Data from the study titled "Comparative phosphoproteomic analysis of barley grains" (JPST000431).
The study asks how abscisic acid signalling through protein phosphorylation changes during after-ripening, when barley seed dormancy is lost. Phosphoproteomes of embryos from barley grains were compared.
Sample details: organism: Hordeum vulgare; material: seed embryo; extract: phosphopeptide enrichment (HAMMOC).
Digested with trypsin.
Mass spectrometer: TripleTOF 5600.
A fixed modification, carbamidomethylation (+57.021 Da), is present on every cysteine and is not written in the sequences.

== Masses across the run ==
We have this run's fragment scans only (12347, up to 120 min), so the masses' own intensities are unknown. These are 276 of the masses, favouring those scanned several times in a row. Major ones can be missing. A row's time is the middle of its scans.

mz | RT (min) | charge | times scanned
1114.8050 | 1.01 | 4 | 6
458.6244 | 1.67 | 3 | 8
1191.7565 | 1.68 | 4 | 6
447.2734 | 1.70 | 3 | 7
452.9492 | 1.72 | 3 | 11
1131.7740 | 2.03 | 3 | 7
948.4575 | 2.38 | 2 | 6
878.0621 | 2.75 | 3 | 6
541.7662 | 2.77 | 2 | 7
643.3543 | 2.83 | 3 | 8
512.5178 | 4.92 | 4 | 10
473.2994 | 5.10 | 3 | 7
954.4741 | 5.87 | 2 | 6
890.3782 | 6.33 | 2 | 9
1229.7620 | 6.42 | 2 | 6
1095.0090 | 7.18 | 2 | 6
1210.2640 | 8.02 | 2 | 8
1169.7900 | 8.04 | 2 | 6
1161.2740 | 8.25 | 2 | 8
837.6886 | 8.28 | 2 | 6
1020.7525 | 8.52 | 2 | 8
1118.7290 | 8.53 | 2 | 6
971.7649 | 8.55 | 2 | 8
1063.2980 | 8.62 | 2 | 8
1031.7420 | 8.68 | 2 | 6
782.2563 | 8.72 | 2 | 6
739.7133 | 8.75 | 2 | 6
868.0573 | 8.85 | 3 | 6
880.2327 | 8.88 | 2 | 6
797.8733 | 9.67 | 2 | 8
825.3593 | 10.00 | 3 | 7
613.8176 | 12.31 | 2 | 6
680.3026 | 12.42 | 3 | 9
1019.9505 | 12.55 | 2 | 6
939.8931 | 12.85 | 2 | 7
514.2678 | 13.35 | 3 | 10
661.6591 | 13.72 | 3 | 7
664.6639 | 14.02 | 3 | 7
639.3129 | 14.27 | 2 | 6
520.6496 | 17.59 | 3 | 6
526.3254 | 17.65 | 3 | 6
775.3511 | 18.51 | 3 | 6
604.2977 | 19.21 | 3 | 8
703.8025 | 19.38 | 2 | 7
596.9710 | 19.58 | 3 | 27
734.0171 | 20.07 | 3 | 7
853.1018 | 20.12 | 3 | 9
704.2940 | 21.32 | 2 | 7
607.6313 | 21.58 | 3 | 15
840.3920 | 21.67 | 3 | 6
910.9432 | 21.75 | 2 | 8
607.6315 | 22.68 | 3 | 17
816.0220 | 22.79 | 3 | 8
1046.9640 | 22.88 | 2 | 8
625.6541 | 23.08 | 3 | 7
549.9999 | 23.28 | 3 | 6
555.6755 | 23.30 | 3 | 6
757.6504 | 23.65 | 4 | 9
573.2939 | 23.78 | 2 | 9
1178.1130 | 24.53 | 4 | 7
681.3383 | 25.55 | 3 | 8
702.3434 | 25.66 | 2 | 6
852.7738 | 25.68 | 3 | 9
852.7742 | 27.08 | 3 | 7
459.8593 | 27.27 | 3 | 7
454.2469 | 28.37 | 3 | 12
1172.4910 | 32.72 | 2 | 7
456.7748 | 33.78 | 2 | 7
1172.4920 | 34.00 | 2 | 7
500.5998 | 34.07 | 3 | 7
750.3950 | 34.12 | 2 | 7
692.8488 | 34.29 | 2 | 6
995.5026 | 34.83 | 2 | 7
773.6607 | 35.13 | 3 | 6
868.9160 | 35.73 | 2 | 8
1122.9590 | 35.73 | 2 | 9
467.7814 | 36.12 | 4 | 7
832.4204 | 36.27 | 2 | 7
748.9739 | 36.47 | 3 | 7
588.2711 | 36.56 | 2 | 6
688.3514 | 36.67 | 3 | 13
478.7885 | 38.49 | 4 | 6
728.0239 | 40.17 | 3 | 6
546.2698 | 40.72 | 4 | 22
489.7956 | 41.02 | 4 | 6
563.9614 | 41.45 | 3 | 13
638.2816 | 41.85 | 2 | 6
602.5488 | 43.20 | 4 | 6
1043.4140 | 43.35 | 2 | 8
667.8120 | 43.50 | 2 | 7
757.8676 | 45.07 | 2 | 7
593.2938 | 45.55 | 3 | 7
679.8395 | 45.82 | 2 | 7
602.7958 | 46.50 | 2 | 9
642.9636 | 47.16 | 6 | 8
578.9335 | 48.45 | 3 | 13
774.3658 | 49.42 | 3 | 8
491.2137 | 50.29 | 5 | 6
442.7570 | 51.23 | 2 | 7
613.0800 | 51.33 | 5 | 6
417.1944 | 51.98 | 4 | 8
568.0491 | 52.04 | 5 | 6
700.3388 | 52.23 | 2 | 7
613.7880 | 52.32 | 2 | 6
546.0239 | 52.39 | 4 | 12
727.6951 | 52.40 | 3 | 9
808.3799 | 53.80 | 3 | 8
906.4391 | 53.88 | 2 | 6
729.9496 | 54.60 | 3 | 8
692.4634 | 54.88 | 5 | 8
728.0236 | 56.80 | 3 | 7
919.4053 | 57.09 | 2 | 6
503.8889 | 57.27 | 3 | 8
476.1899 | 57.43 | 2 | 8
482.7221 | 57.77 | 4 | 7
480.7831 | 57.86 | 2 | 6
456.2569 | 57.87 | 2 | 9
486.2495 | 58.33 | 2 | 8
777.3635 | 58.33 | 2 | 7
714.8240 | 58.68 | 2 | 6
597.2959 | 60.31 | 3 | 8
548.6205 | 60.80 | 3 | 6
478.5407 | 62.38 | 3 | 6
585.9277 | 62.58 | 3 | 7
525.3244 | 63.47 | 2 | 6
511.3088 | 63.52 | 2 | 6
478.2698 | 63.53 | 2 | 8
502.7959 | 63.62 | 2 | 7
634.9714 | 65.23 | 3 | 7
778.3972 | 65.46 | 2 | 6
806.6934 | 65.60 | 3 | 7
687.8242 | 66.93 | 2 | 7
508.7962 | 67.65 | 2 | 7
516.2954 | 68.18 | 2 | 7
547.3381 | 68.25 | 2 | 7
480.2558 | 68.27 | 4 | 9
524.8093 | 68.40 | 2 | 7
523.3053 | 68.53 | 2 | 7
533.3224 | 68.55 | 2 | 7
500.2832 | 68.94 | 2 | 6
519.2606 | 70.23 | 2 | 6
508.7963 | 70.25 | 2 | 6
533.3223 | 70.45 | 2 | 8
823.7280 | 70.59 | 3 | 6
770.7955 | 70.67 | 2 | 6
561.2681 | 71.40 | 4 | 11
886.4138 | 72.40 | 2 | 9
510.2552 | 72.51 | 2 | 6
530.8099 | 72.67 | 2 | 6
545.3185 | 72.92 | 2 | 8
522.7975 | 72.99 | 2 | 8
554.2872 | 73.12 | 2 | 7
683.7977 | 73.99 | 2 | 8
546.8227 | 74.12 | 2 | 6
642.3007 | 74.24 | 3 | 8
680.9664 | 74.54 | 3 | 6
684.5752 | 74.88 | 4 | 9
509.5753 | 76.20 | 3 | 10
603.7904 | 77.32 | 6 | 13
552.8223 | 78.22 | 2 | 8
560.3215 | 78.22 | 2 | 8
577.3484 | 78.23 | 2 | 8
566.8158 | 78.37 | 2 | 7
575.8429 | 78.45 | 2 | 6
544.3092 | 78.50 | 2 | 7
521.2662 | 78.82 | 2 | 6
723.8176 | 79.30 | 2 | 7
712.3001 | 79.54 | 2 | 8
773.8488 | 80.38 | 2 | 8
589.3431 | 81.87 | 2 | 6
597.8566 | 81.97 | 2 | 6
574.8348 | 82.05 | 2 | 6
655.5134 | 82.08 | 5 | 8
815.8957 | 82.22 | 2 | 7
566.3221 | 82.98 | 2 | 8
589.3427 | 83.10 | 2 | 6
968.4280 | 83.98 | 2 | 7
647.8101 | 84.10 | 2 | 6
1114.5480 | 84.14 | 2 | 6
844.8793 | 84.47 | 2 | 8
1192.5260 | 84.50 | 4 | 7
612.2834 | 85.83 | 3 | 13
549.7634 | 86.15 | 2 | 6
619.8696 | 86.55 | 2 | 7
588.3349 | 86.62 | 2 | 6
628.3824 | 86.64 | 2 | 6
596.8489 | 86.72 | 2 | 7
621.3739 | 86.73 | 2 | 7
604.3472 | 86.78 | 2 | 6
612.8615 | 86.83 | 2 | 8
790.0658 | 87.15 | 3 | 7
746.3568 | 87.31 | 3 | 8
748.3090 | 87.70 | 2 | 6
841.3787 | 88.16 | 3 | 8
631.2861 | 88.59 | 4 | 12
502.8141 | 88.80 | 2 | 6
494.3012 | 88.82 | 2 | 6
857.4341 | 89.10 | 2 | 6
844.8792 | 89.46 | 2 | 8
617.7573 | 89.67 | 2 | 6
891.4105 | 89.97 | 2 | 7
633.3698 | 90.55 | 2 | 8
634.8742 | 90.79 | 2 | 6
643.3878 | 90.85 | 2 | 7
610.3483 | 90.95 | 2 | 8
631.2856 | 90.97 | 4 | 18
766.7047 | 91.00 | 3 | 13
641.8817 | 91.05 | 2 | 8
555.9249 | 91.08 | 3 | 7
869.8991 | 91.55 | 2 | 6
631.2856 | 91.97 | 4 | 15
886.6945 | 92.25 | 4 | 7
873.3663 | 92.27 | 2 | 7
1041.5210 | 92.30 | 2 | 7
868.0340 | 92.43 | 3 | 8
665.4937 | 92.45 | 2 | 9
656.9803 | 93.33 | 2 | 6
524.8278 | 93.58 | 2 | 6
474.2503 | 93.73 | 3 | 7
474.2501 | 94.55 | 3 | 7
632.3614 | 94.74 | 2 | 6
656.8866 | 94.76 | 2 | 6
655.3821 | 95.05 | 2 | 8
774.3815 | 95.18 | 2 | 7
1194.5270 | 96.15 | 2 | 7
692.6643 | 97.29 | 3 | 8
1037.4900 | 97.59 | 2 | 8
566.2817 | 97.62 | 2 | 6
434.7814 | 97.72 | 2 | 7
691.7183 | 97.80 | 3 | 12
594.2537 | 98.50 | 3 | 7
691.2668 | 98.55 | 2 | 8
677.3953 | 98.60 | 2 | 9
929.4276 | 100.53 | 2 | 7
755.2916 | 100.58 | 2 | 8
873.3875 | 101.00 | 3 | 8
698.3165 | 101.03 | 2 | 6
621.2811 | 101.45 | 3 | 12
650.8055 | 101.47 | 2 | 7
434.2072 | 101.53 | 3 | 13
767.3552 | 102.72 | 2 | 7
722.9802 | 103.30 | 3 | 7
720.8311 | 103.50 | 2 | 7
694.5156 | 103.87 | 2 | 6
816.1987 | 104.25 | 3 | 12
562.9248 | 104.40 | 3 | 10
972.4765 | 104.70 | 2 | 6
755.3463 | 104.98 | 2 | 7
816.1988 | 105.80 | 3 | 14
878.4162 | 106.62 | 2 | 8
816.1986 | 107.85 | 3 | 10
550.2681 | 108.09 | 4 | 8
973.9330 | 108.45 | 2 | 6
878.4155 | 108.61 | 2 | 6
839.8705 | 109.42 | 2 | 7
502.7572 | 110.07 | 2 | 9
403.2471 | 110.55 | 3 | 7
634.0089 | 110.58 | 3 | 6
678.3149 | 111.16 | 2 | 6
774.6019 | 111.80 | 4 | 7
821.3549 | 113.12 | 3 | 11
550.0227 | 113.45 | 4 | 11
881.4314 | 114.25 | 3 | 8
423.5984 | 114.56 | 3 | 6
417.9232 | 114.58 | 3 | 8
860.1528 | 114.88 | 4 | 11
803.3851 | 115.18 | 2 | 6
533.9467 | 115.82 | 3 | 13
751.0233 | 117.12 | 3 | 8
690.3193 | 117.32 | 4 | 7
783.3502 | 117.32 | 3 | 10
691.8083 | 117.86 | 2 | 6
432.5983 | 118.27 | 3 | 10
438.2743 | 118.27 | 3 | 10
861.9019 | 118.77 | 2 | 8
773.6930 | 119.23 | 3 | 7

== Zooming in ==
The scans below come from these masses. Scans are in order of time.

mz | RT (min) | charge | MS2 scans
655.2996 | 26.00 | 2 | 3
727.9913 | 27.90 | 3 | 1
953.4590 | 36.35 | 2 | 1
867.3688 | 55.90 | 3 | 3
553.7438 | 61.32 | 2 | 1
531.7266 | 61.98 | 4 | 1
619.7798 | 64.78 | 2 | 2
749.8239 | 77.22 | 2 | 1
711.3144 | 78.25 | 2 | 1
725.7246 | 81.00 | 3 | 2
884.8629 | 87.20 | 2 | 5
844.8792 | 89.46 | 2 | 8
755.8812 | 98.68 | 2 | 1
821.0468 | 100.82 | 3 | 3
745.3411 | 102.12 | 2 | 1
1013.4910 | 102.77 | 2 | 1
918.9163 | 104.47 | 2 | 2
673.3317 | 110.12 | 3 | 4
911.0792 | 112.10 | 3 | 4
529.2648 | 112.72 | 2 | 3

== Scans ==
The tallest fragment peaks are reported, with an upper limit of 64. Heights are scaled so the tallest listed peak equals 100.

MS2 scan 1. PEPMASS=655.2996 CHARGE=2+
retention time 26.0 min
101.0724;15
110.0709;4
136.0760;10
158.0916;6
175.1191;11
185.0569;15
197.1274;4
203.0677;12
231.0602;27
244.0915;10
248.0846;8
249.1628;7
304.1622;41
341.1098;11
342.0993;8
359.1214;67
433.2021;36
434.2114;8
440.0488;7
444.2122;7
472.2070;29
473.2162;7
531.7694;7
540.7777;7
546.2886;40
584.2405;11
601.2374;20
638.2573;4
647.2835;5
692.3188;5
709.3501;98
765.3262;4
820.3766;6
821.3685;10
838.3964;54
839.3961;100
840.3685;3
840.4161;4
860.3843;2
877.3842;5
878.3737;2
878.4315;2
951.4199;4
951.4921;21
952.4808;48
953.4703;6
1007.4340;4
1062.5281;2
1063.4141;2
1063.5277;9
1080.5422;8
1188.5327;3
Match: DDQLEYLEER
Match confidence: 99%
Peak assignments:
101.0724 → immonium Q
136.0760 → immonium Y
158.0916 → y1-NH3
175.1191 → y1
203.0677 → a2
231.0602 → b2
244.0915 → internal DQ
304.1622 → y2
341.1098 → b3-H2O
342.0993 → b3-NH3
359.1214 → b3
433.2021 → y3
444.2122 → a4
472.2070 → b4
546.2886 → y4
601.2374 → b5
692.3188 → y5-NH3
709.3501 → y5
820.3766 → y6-H2O
821.3685 → y6-NH3
838.3964 → y6
860.3843 → b7-NH3
877.3842 → b7
951.4921 → y7
1062.5281 → y8-NH3

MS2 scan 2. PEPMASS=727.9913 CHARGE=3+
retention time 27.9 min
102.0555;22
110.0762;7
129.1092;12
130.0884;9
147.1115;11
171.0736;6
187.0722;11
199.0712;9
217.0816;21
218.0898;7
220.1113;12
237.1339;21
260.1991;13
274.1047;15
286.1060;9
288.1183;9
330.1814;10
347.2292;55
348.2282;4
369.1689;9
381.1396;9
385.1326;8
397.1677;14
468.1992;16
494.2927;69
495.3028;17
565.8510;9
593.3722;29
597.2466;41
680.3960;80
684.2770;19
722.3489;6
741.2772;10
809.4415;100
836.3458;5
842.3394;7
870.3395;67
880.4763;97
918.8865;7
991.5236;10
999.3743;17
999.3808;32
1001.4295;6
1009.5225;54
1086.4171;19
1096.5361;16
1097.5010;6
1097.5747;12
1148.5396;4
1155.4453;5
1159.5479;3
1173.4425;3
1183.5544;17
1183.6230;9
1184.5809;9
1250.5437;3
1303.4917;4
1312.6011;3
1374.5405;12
Match: VHCAESGEESSEAESVFSLK
Match confidence: 99%
Peak assignments:
102.0555 → immonium E
130.0884 → y1-NH3
147.1115 → y1
187.0722 → internal GE
199.0712 → internal ES-H2O
217.0816 → internal ES
237.1339 → b2
260.1991 → y2
274.1047 → internal ESG
288.1183 → internal AES
347.2292 → y3
369.1689 → a3
397.1677 → b3
468.1992 → b4
494.2927 → y4
593.3722 → y5
597.2466 → b5
680.3960 → y6
684.2770 → b6
809.4415 → y7
842.3394 → a8
870.3395 → b8
880.4763 → y8
991.5236 → y9-H2O
999.3808 → b9
1009.5225 → y9
1086.4171 → b10
1096.5361 → y10
1155.4453 → b11-H2O
1173.4425 → b11
1312.6011 → y12

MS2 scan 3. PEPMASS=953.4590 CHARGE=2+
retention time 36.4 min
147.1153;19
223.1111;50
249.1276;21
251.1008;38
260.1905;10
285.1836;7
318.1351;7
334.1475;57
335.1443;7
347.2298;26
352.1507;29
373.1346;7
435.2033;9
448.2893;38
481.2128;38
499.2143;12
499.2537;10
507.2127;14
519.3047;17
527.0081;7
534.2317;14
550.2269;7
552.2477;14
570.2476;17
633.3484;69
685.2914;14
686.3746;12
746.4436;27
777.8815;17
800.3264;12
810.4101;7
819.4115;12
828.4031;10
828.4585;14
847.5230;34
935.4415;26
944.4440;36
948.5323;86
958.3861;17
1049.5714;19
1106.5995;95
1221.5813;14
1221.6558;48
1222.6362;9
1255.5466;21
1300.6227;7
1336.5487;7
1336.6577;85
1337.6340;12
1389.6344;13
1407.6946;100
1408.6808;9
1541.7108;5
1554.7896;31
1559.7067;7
Match: SYTFADDGTTTINATSIK
Match confidence: 99%
Peak assignments:
147.1153 → y1
223.1111 → a2
251.1008 → b2
347.2298 → y3
352.1507 → b3
481.2128 → b4-H2O
499.2143 → b4
519.3047 → y5
552.2477 → b5-H2O
570.2476 → b5
633.3484 → y6
685.2914 → b6
746.4436 → y7
777.8815 → y15++
819.4115 → y16-H2O++
828.4031 → y16++
944.4440 → p-H2O++
948.5323 → y9
958.3861 → b9
1049.5714 → y10
1106.5995 → y11
1221.6558 → y12
1255.5466 → b12-H2O
1336.6577 → y13
1407.6946 → y14
1554.7896 → y15
1559.7067 → b15

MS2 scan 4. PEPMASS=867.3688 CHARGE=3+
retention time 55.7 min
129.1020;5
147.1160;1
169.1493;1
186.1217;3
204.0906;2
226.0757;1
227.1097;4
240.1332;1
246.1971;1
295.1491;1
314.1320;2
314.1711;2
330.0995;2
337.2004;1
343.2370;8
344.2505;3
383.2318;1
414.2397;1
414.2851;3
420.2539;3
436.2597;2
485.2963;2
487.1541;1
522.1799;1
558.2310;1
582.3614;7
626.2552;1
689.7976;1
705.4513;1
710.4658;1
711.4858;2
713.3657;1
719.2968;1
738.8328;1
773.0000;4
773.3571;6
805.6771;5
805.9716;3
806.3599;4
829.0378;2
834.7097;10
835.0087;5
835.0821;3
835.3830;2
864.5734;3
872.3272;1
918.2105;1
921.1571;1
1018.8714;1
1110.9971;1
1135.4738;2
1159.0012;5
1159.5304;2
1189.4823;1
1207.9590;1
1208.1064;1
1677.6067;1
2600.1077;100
Match: GKPESSSSSSGDES[Phospho]DEDEKPAAPVK
Match confidence: 10%
Alternative assignments: GKPES[Phospho]SSSSSGDESDEDEKPAAPVK (prob. 10%); GKPESS[Phospho]SSSSGDESDEDEKPAAPVK (prob. 10%); GKPESSS[Phospho]SSSGDESDEDEKPAAPVK (prob. 5%); something unlisted (prob. 65%)
Peak assignments (best match):
129.1020 → y1-H2O
186.1217 → b2
343.2370 → y3
420.2539 → y8++
582.3614 → y6
710.4658 → y7
834.7097 → p-H3PO4+++
1159.0012 → y23-H3PO4++
2600.1077 → p

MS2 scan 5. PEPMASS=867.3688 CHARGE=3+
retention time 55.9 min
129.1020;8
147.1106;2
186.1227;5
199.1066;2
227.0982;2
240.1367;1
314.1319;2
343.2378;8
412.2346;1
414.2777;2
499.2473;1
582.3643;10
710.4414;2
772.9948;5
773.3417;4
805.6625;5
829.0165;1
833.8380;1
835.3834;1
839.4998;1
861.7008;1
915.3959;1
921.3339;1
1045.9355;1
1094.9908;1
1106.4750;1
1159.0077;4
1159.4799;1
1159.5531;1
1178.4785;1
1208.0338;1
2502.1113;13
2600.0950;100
Match: GKPESSSSSSGDES[Phospho]DEDEKPAAPVK
Match confidence: 75%
Alternative assignments: GKPESSSS[Phospho]SSGDESDEDEKPAAPVK (prob. 5%); GKPESSSSS[Phospho]SGDESDEDEKPAAPVK (prob. 5%)
Peak assignments (best match):
129.1020 → y1-H2O
147.1106 → y1
186.1227 → b2
240.1367 → internal PAA
343.2378 → y3
414.2777 → y4
499.2473 → b5
582.3643 → y6
805.6625 → y23+++
833.8380 → y15++
839.4998 → y8
861.7008 → p-NH3+++
915.3959 → y18-H3PO4++
1045.9355 → y21-H3PO4++
1106.4750 → b12
1159.0077 → y23-H3PO4++
1159.4799 → y22++
2600.0950 → p

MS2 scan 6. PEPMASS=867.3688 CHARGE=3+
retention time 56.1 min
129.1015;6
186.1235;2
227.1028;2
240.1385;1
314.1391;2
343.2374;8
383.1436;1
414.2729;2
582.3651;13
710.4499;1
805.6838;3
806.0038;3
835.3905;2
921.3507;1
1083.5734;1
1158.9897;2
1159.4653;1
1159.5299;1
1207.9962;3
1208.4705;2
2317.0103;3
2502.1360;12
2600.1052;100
Match: GKPESS[Phospho]SSSSGDESDEDEKPAAPVK
Match confidence: 15%
Alternative assignments: GKPESSS[Phospho]SSSGDESDEDEKPAAPVK (prob. 15%); GKPES[Phospho]SSSSSGDESDEDEKPAAPVK (prob. 15%); GKPESSSSSSGDES[Phospho]DEDEKPAAPVK (prob. 10%); something unlisted (prob. 45%)
Peak assignments (best match):
129.1015 → y1-H2O
186.1235 → b2
343.2374 → y3
414.2729 → y4
582.3651 → y6
710.4499 → y7
1083.5734 → y10
1158.9897 → y23-H3PO4++
1159.4653 → y22++
1207.9962 → y23++
2317.0103 → y23-H3PO4
2600.1052 → p

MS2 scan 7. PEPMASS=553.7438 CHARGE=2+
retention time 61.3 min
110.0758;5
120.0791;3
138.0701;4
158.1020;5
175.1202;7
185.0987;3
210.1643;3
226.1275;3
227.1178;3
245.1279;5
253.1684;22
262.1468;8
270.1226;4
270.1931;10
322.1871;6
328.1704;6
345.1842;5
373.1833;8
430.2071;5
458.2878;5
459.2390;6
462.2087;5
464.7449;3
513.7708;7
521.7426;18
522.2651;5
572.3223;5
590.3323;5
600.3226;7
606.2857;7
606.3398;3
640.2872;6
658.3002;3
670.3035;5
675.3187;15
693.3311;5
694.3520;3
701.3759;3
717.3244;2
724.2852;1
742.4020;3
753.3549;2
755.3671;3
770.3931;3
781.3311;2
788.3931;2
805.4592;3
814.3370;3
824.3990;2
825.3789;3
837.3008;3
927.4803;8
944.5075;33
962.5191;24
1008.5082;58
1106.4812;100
Match: LRS[Phospho]FNM[Oxidation]SR
Match confidence: 90%
Peak assignments:
120.0791 → immonium F
175.1202 → y1
245.1279 → y2-NH3
253.1684 → b2-NH3
262.1468 → y2
270.1931 → b2
600.3226 → b5-H3PO4
670.3035 → y5
837.3008 → y6
1106.4812 → p

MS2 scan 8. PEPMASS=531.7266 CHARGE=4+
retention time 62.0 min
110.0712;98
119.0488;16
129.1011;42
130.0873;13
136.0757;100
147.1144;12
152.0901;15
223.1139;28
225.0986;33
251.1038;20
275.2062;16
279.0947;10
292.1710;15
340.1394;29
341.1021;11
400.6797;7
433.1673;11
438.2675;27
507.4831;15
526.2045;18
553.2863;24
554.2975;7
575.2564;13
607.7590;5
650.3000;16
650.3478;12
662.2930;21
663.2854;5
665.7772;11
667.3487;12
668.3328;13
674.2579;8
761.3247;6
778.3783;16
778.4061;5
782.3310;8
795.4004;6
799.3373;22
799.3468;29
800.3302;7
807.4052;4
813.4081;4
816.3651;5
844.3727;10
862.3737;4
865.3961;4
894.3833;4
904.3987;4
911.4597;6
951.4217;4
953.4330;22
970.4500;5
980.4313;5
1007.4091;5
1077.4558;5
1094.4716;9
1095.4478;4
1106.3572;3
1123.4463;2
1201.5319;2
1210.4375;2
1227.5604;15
Match: HSYGERS[Phospho]PGYDQNDYKK
Match confidence: 90%
Peak assignments:
110.0712 → immonium H
129.1011 → y1-H2O
130.0873 → y1-NH3
136.0757 → immonium Y
147.1144 → y1
225.0986 → b2
251.1038 → internal SY
275.2062 → y2
438.2675 → y3
526.2045 → b9++
667.3487 → y5
778.3783 → y6-NH3
795.4004 → y6
799.3468 → b7-H3PO4
953.4330 → b9-H3PO4
1227.5604 → y10

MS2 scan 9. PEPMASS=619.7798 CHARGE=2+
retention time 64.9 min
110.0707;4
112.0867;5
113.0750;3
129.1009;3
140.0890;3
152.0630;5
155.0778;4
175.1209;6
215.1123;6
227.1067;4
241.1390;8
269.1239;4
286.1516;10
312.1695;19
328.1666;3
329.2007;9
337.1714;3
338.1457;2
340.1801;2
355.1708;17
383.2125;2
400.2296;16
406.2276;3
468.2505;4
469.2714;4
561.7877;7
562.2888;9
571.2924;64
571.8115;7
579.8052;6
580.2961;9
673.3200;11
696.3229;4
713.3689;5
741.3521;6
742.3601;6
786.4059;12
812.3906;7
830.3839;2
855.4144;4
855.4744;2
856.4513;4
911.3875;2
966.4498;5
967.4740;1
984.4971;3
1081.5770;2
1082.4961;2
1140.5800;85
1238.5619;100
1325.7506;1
Match: RES[Phospho]LGSEAPGR
Match confidence: 99%
Peak assignments:
112.0867 → immonium R-NH3
175.1209 → y1
215.1123 → y2-NH3
269.1239 → b2-NH3
286.1516 → b2
312.1695 → y3-NH3
328.1666 → y7-H2O++
337.1714 → y7++
355.1708 → b3-H3PO4
400.2296 → y4
468.2505 → b4-H3PO4
673.3200 → y7
741.3521 → b7-H3PO4
786.4059 → y8
812.3906 → b8-H3PO4
966.4498 → b10-H3PO4

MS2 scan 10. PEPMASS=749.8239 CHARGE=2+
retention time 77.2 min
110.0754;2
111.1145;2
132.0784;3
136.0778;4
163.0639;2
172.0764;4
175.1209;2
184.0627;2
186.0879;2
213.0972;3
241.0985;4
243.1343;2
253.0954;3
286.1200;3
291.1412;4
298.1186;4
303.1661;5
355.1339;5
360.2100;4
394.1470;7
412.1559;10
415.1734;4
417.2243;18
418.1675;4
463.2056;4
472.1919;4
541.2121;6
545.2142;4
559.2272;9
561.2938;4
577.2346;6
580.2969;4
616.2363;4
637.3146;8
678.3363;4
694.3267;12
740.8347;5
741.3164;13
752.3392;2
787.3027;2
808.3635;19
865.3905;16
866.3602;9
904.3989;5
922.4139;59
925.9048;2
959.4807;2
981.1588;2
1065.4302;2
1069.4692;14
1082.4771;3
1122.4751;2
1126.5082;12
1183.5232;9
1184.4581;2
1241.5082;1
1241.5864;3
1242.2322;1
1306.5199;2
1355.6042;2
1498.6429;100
Match: SGGGGGGFGGGGGGYGGQR
Match confidence: 99%
Peak assignments:
136.0778 → immonium Y
175.1209 → y1
186.0879 → internal GQ
298.1186 → b5-H2O
355.1339 → b6-H2O
412.1559 → b7-H2O
417.2243 → y4
559.2272 → b8-H2O
577.2346 → b8
616.2363 → b9-H2O
637.3146 → y6
694.3267 → y7
741.3164 → p-NH3++
787.3027 → b12-H2O
808.3635 → y9
865.3905 → y10
922.4139 → y11
1069.4692 → y12
1126.5082 → y13
1183.5232 → y14
1306.5199 → b18-H2O
1498.6429 → p

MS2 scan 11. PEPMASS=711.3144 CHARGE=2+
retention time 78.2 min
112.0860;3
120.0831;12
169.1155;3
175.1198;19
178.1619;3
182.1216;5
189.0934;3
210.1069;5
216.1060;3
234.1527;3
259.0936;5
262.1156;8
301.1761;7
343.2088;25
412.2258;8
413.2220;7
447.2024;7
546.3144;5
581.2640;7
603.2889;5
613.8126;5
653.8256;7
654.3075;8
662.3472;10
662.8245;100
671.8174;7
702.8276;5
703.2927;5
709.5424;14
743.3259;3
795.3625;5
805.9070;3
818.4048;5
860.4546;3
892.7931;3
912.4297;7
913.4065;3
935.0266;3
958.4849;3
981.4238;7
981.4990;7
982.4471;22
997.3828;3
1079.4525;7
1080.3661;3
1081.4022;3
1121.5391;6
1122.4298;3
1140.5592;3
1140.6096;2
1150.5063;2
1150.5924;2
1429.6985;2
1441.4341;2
Match: FNTTYERS[Phospho]PAR
Match confidence: 99%
Peak assignments:
112.0860 → immonium R-NH3
120.0831 → immonium F
175.1198 → y1
262.1156 → b2
343.2088 → y3
412.2258 → y4-H3PO4
795.3625 → y6
912.4297 → b7
981.4238 → b8-H3PO4

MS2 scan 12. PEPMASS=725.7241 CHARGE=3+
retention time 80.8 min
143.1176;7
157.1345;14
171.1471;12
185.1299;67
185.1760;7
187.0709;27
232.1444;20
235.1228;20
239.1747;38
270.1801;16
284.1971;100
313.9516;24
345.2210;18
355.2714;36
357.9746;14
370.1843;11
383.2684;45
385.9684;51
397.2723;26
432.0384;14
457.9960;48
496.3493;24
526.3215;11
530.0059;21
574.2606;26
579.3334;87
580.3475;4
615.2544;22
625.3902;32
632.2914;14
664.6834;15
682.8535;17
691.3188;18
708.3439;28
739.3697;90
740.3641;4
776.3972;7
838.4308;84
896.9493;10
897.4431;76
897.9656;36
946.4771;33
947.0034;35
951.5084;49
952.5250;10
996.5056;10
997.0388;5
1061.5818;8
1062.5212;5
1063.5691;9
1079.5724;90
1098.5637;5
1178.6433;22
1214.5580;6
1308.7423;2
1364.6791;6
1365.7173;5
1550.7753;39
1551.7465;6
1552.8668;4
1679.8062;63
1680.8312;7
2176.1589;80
Match: LAVVLEGEGEVQIVCPHLGR
Match confidence: 99%
Peak assignments:
157.1345 → a2
185.1299 → b2
187.0709 → internal EG
232.1444 → y2
270.1801 → internal AVV
284.1971 → b3
345.2210 → y3
355.2714 → a4
370.1843 → y6++
383.2684 → b4
496.3493 → b5
579.3334 → y5
625.3902 → b6
682.8535 → y12++
739.3697 → y6
838.4308 → y7
896.9493 → y16++
946.4771 → y17++
951.5084 → y8
1079.5724 → y9
1178.6433 → y10
1550.7753 → y14
1679.8062 → y15

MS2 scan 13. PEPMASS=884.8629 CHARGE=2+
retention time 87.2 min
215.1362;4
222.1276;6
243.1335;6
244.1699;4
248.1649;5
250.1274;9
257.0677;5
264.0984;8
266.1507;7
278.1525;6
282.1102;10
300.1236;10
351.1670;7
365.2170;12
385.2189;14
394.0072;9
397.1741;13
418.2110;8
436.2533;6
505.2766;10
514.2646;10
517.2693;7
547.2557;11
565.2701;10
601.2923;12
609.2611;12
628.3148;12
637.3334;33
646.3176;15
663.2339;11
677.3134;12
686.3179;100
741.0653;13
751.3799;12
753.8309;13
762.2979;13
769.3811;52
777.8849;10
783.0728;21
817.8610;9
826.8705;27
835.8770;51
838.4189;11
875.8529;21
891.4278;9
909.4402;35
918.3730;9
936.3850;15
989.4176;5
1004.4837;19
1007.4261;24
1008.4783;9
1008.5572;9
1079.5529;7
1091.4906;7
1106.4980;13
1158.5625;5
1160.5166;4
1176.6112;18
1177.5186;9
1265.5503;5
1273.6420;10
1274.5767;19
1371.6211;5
Match: [Acetyl]-SST[Phospho]PPAVAS[Phospho]PASEHTK
Match confidence: 60%
Alternative assignments: [Acetyl]-S[Phospho]STPPAVAS[Phospho]PASEHTK (prob. 25%); [Acetyl]-SS[Phospho]TPPAVAS[Phospho]PASEHTK (prob. 15%)
Peak assignments (best match):
248.1649 → y2
266.1507 → internal PPA
300.1236 → b3-H3PO4
365.2170 → internal PPAV
385.2189 → y3
397.1741 → b4-H3PO4
436.2533 → internal PPAVA
514.2646 → y4
565.2701 → b6-H3PO4
601.2923 → y5
637.3334 → y13-H3PO4++
663.2339 → b6
677.3134 → y13-H2O++
686.3179 → y13++
751.3799 → y7-H2O
762.2979 → b7
769.3811 → y7
835.8770 → p-H3PO4++
838.4189 → y8-H3PO4
875.8529 → p-H2O++
909.4402 → y9-H3PO4
918.3730 → y8-H2O
936.3850 → y8
989.4176 → y9-H2O
1007.4261 → y9
1079.5529 → y11-H3PO4
1106.4980 → y10
1160.5166 → y11-NH3
1176.6112 → y12-H3PO4
1177.5186 → y11
1273.6420 → y13-H3PO4
1274.5767 → y12
1371.6211 → y13

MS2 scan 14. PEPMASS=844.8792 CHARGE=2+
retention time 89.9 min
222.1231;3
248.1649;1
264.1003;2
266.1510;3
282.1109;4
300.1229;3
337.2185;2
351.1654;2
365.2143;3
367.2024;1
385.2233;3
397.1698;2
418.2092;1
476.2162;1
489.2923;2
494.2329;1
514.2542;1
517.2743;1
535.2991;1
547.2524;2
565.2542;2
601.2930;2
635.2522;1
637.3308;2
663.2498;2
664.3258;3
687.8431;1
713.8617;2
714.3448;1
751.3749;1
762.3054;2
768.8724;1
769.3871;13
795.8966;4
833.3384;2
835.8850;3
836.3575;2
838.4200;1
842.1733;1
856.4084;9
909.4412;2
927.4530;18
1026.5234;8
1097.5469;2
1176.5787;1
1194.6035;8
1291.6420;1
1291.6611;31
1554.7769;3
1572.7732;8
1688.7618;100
Match: [Acetyl]-SST[Phospho]PPAVASPASEHTK
Match confidence: 70%
Alternative assignments: [Acetyl]-S[Phospho]STPPAVASPASEHTK (prob. 20%); [Acetyl]-SS[Phospho]TPPAVASPASEHTK (prob. 10%)
Peak assignments (best match):
248.1649 → y2
266.1510 → internal PPA
300.1229 → b3-H3PO4
367.2024 → y3-H2O
385.2233 → y3
397.1698 → b4-H3PO4
494.2329 → b5-H3PO4
514.2542 → y4
565.2542 → b6-H3PO4
601.2930 → y5
637.3308 → y13-H2O++
663.2498 → b6
664.3258 → b7-H3PO4
687.8431 → y14-H3PO4++
751.3749 → y7-H2O
762.3054 → b7
769.3871 → y7
795.8966 → p-H3PO4++
833.3384 → b8
835.8850 → p-H2O++
836.3575 → p-NH3++
838.4200 → y8-H2O
856.4084 → y8
909.4412 → y9-H2O
927.4530 → y9
1026.5234 → y10
1097.5469 → y11
1176.5787 → y12-H2O
1194.6035 → y12
1291.6611 → y13

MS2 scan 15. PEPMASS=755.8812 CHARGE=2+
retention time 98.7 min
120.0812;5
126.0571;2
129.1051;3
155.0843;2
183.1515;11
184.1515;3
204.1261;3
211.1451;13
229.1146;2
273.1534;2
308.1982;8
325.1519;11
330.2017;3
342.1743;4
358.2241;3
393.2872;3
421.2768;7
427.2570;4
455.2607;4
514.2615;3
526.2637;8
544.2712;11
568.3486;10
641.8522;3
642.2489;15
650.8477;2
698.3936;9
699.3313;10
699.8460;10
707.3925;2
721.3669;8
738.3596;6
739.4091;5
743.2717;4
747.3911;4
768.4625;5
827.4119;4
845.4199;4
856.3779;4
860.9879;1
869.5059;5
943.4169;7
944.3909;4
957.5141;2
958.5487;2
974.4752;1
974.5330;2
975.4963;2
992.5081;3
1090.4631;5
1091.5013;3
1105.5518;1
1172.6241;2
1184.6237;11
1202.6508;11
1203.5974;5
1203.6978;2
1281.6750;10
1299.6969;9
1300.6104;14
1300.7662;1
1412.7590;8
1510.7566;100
Match: LPPLFSLTPSSS[Phospho]GK
Match confidence: 60%
Alternative assignments: LPPLFSLTPSS[Phospho]SGK (prob. 25%); LPPLFSLTPS[Phospho]SSGK (prob. 15%)
Peak assignments (best match):
120.0812 → immonium F
183.1515 → a2
211.1451 → b2
273.1534 → y3-H3PO4
308.1982 → b3
393.2872 → a4
421.2768 → b4
455.2607 → internal PPLF
544.2712 → y6-H3PO4
568.3486 → b5
642.2489 → y6
699.3313 → y13++
768.4625 → b7
845.4199 → y9-H3PO4
856.3779 → y8
869.5059 → b8
943.4169 → y9
992.5081 → y10-H3PO4
1090.4631 → y10
1202.6508 → y12-H3PO4
1299.6969 → y13-H3PO4
1300.6104 → y12
1510.7566 → p

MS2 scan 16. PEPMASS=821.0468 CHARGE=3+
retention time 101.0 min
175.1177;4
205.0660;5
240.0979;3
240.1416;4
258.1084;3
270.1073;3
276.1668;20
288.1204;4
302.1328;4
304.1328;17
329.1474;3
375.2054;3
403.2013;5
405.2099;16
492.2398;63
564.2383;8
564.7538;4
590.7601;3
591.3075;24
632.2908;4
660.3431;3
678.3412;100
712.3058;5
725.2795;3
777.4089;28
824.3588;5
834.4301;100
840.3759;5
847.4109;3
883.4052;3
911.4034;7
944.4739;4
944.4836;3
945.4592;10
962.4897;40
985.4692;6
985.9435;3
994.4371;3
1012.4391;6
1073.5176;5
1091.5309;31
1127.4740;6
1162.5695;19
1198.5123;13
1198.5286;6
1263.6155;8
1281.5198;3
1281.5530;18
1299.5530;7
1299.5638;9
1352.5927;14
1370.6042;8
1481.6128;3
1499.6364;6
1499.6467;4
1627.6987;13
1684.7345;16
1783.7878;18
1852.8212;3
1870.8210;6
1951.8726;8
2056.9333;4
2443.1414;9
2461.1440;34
Match: M[Oxidation]GVVGHDQATDATAEQGVSVSETR
Match confidence: 99%
Peak assignments:
175.1177 → y1
205.0660 → b2
240.0979 → internal EQ-H2O
258.1084 → internal EQ
270.1073 → internal ATD-H2O
276.1668 → y2
288.1204 → internal ATD
302.1328 → internal TAE
304.1328 → b3
329.1474 → internal AEQ
375.2054 → a4
403.2013 → b4
405.2099 → y3
492.2398 → y4
564.2383 → b11++
590.7601 → b12-H2O++
591.3075 → y5
678.3412 → y6
712.3058 → b7
777.4089 → y7
834.4301 → y8
840.3759 → b8
847.4109 → b9-CH4SO
883.4052 → b18-H2O++
911.4034 → b9
944.4836 → y9-H2O
945.4592 → y9-NH3
962.4897 → y9
994.4371 → b10-H2O
1012.4391 → b10
1073.5176 → y10-H2O
1091.5309 → y10
1127.4740 → b11
1162.5695 → y11
1198.5123 → b12
1263.6155 → y12
1281.5530 → b13-H2O
1299.5638 → b13
1352.5927 → b14-H2O
1370.6042 → b14
1481.6128 → b15-H2O
1499.6467 → b15
1627.6987 → b16
1684.7345 → b17
1783.7878 → b18
1852.8212 → b19-H2O
1870.8210 → b19
1951.8726 → b20-H2O
2056.9333 → b21

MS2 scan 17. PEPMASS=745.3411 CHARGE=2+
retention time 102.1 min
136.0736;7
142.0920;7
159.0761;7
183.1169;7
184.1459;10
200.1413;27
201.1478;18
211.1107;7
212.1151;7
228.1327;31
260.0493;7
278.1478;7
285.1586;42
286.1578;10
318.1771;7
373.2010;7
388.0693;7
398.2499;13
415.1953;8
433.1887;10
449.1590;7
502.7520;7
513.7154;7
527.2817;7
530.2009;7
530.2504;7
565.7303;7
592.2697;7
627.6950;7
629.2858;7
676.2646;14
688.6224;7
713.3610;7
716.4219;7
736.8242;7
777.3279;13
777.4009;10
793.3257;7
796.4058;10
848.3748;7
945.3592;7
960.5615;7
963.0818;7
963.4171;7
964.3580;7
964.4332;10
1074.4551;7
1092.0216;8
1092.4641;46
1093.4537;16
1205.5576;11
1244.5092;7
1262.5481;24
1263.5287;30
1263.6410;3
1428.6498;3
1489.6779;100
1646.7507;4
Match: NLGLEDATENDGNK
Match confidence: 99%
Peak assignments:
200.1413 → a2
211.1107 → b2-NH3
228.1327 → b2
285.1586 → b3
318.1771 → y3
415.1953 → y4-H2O
527.2817 → b5
736.8242 → p-NH3++
777.3279 → y7
848.3748 → y8
963.4171 → y9
1092.4641 → y10
1262.5481 → y12
1489.6779 → p

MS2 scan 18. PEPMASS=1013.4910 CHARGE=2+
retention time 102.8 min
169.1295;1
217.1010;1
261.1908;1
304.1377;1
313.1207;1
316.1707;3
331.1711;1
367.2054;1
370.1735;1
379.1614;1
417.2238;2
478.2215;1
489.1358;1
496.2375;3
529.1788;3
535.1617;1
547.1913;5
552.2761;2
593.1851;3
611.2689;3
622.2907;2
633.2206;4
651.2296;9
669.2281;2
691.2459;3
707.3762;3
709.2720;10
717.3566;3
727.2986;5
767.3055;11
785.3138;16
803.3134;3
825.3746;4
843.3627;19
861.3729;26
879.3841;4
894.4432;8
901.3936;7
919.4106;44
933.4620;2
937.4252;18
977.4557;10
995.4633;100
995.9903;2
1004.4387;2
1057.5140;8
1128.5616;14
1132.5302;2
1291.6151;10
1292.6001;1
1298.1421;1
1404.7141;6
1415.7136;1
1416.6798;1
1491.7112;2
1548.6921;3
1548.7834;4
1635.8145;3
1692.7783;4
Match: FSVGSGSLYAYGILDEGYK
Match confidence: 99%
Peak assignments:
217.1010 → b2-H2O
316.1707 → b3-H2O
478.2215 → b5
496.2375 → y4
611.2689 → y5
622.2907 → b7
717.3566 → b8-H2O
894.4432 → y8
1057.5140 → y9
1128.5616 → y10
1132.5302 → b11
1291.6151 → y11
1404.7141 → y12
1415.7136 → b14
1491.7112 → y13
1548.7834 → y14
1635.8145 → y15
1692.7783 → y16

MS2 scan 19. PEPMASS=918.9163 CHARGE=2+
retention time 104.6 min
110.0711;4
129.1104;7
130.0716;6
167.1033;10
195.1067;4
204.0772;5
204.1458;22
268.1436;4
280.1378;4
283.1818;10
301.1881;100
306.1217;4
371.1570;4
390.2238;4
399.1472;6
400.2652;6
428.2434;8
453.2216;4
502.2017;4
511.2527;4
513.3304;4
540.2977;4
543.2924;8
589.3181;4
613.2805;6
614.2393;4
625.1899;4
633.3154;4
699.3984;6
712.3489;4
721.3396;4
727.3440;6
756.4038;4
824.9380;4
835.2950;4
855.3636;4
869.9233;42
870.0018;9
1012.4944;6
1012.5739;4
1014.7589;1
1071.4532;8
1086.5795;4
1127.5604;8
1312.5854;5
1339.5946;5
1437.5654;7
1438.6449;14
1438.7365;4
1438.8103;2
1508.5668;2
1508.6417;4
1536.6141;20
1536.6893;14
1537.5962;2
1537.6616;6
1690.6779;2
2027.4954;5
Match: KAEVDS[Phospho]DPESGELVPGK
Match confidence: 80%
Alternative assignments: KAEVDSDPES[Phospho]GELVPGK (prob. 10%)
Peak assignments (best match):
301.1881 → y3
428.2434 → b4
513.3304 → y5
613.2805 → internal PESGEL
699.3984 → y7
869.9233 → p-H3PO4++
1127.5604 → y11
1339.5946 → b13-H3PO4
1437.5654 → b13
1438.6449 → b14-H3PO4
1508.6417 → y14
1536.6141 → b14
1690.6779 → b16

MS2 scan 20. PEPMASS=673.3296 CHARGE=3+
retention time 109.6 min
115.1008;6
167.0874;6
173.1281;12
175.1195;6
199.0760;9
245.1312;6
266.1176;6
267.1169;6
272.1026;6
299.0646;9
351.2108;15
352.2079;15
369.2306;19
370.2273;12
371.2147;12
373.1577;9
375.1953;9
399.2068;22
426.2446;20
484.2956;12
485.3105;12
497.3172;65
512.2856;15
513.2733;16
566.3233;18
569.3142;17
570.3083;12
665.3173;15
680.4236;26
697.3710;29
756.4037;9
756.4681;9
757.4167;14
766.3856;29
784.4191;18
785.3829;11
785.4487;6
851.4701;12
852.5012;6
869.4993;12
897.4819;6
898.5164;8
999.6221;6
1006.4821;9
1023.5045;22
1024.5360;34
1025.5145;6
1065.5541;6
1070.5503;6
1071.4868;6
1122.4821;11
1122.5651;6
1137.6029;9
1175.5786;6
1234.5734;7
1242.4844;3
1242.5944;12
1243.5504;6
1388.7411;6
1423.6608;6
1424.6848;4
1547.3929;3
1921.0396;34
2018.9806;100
Match: RQNLGQSLGDGDIS[Phospho]PPRK
Match confidence: 90%
Peak assignments:
351.2108 → internal PPR
371.2147 → a3
399.2068 → b3
426.2446 → y8-H3PO4++
484.2956 → a4
497.3172 → y4
512.2856 → b4
569.3142 → b5
697.3710 → b6
766.3856 → b7-H2O
851.4701 → y8-H3PO4
897.4819 → b8
1023.5045 → y10-H3PO4
1234.5734 → y11

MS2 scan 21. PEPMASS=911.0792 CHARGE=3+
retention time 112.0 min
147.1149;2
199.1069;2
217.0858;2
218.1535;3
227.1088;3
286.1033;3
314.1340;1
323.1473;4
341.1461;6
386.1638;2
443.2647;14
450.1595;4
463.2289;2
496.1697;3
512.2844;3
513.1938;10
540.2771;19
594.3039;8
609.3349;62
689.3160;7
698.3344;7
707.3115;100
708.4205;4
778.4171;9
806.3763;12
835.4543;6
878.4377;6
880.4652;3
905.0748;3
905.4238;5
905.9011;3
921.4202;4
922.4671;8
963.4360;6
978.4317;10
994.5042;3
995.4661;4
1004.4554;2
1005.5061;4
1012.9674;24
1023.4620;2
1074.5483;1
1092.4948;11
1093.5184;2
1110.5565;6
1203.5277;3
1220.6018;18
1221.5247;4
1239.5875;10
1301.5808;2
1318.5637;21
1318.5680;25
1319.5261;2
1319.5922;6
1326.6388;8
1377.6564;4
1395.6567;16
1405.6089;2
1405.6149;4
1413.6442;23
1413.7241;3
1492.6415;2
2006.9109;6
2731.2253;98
Match: no peptide assigned

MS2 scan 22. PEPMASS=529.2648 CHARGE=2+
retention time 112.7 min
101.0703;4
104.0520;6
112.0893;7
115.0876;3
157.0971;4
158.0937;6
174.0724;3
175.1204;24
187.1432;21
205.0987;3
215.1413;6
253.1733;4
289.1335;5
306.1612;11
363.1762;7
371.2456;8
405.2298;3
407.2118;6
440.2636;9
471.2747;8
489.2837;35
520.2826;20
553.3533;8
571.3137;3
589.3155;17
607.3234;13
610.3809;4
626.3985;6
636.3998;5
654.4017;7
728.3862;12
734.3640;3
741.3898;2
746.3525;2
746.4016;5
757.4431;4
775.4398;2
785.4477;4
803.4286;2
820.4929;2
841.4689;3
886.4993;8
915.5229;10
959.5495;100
Match: TLRS[Phospho]LTMR
Match confidence: 95%
Peak assignments:
104.0520 → immonium M
112.0893 → immonium R-NH3
158.0937 → y1-NH3
175.1204 → y1
187.1432 → a2
215.1413 → b2
289.1335 → y2-NH3
306.1612 → y2
371.2456 → b3
407.2118 → y3
440.2636 → b4-H3PO4
553.3533 → b5-H3PO4
589.3155 → y5-H3PO4
654.4017 → b6-H3PO4
734.3640 → b6-H2O
785.4477 → b7-H3PO4

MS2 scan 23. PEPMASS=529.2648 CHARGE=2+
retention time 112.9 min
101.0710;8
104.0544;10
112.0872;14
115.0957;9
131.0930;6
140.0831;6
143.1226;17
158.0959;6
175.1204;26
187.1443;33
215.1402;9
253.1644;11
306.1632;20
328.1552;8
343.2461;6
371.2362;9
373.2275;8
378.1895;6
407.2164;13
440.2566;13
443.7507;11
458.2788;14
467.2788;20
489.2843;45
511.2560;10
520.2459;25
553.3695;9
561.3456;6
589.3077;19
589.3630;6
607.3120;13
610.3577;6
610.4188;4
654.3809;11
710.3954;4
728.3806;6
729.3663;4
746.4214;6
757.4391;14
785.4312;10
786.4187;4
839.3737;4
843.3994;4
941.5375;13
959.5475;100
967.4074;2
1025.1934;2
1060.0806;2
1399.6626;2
Same precursor as scan 22 and at about the same time. Recurring here: that scan's b2, b3, y1, y2 and y3.
Match: TLRS[Phospho]LTMR
Match confidence: 55%
Alternative assignments: TLRSLT[Phospho]MR (prob. 45%)
Peak assignments (best match):
104.0544 → immonium M
112.0872 → immonium R-NH3
158.0959 → y1-NH3
175.1204 → y1
187.1443 → a2
215.1402 → b2
306.1632 → y2
343.2461 → a3
371.2362 → b3
407.2164 → y3
440.2566 → b4-H3PO4
589.3077 → y5-H3PO4
785.4312 → b7-H3PO4
843.3994 → y6

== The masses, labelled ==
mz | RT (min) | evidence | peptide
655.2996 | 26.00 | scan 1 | DDQLEYLEER
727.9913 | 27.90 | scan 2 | VHCAESGEESSEAESVFSLK
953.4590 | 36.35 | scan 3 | SYTFADDGTTTINATSIK
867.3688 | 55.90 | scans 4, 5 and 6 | GKPESSSSSSGDES[Phospho]DEDEKPAAPVK (site uncertain)
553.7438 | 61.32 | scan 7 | LRS[Phospho]FNM[Oxidation]SR
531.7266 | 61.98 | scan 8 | HSYGERS[Phospho]PGYDQNDYKK
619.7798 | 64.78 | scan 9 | RES[Phospho]LGSEAPGR
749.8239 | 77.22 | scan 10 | SGGGGGGFGGGGGGYGGQR
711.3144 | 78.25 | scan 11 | FNTTYERS[Phospho]PAR
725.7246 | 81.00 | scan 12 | LAVVLEGEGEVQIVCPHLGR
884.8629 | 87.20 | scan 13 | [Acetyl]-SST[Phospho]PPAVAS[Phospho]PASEHTK (site uncertain)
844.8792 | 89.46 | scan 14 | [Acetyl]-SST[Phospho]PPAVASPASEHTK (site uncertain)
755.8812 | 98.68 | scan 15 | LPPLFSLTPSSS[Phospho]GK (site uncertain)
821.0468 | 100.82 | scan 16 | M[Oxidation]GVVGHDQATDATAEQGVSVSETR
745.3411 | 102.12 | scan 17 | NLGLEDATENDGNK
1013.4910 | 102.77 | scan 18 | FSVGSGSLYAYGILDEGYK
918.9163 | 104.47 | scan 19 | KAEVDS[Phospho]DPESGELVPGK (site uncertain)
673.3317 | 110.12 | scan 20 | RQNLGQSLGDGDIS[Phospho]PPRK
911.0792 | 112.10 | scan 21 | unknown
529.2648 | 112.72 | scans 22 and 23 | TLRS[Phospho]LTMR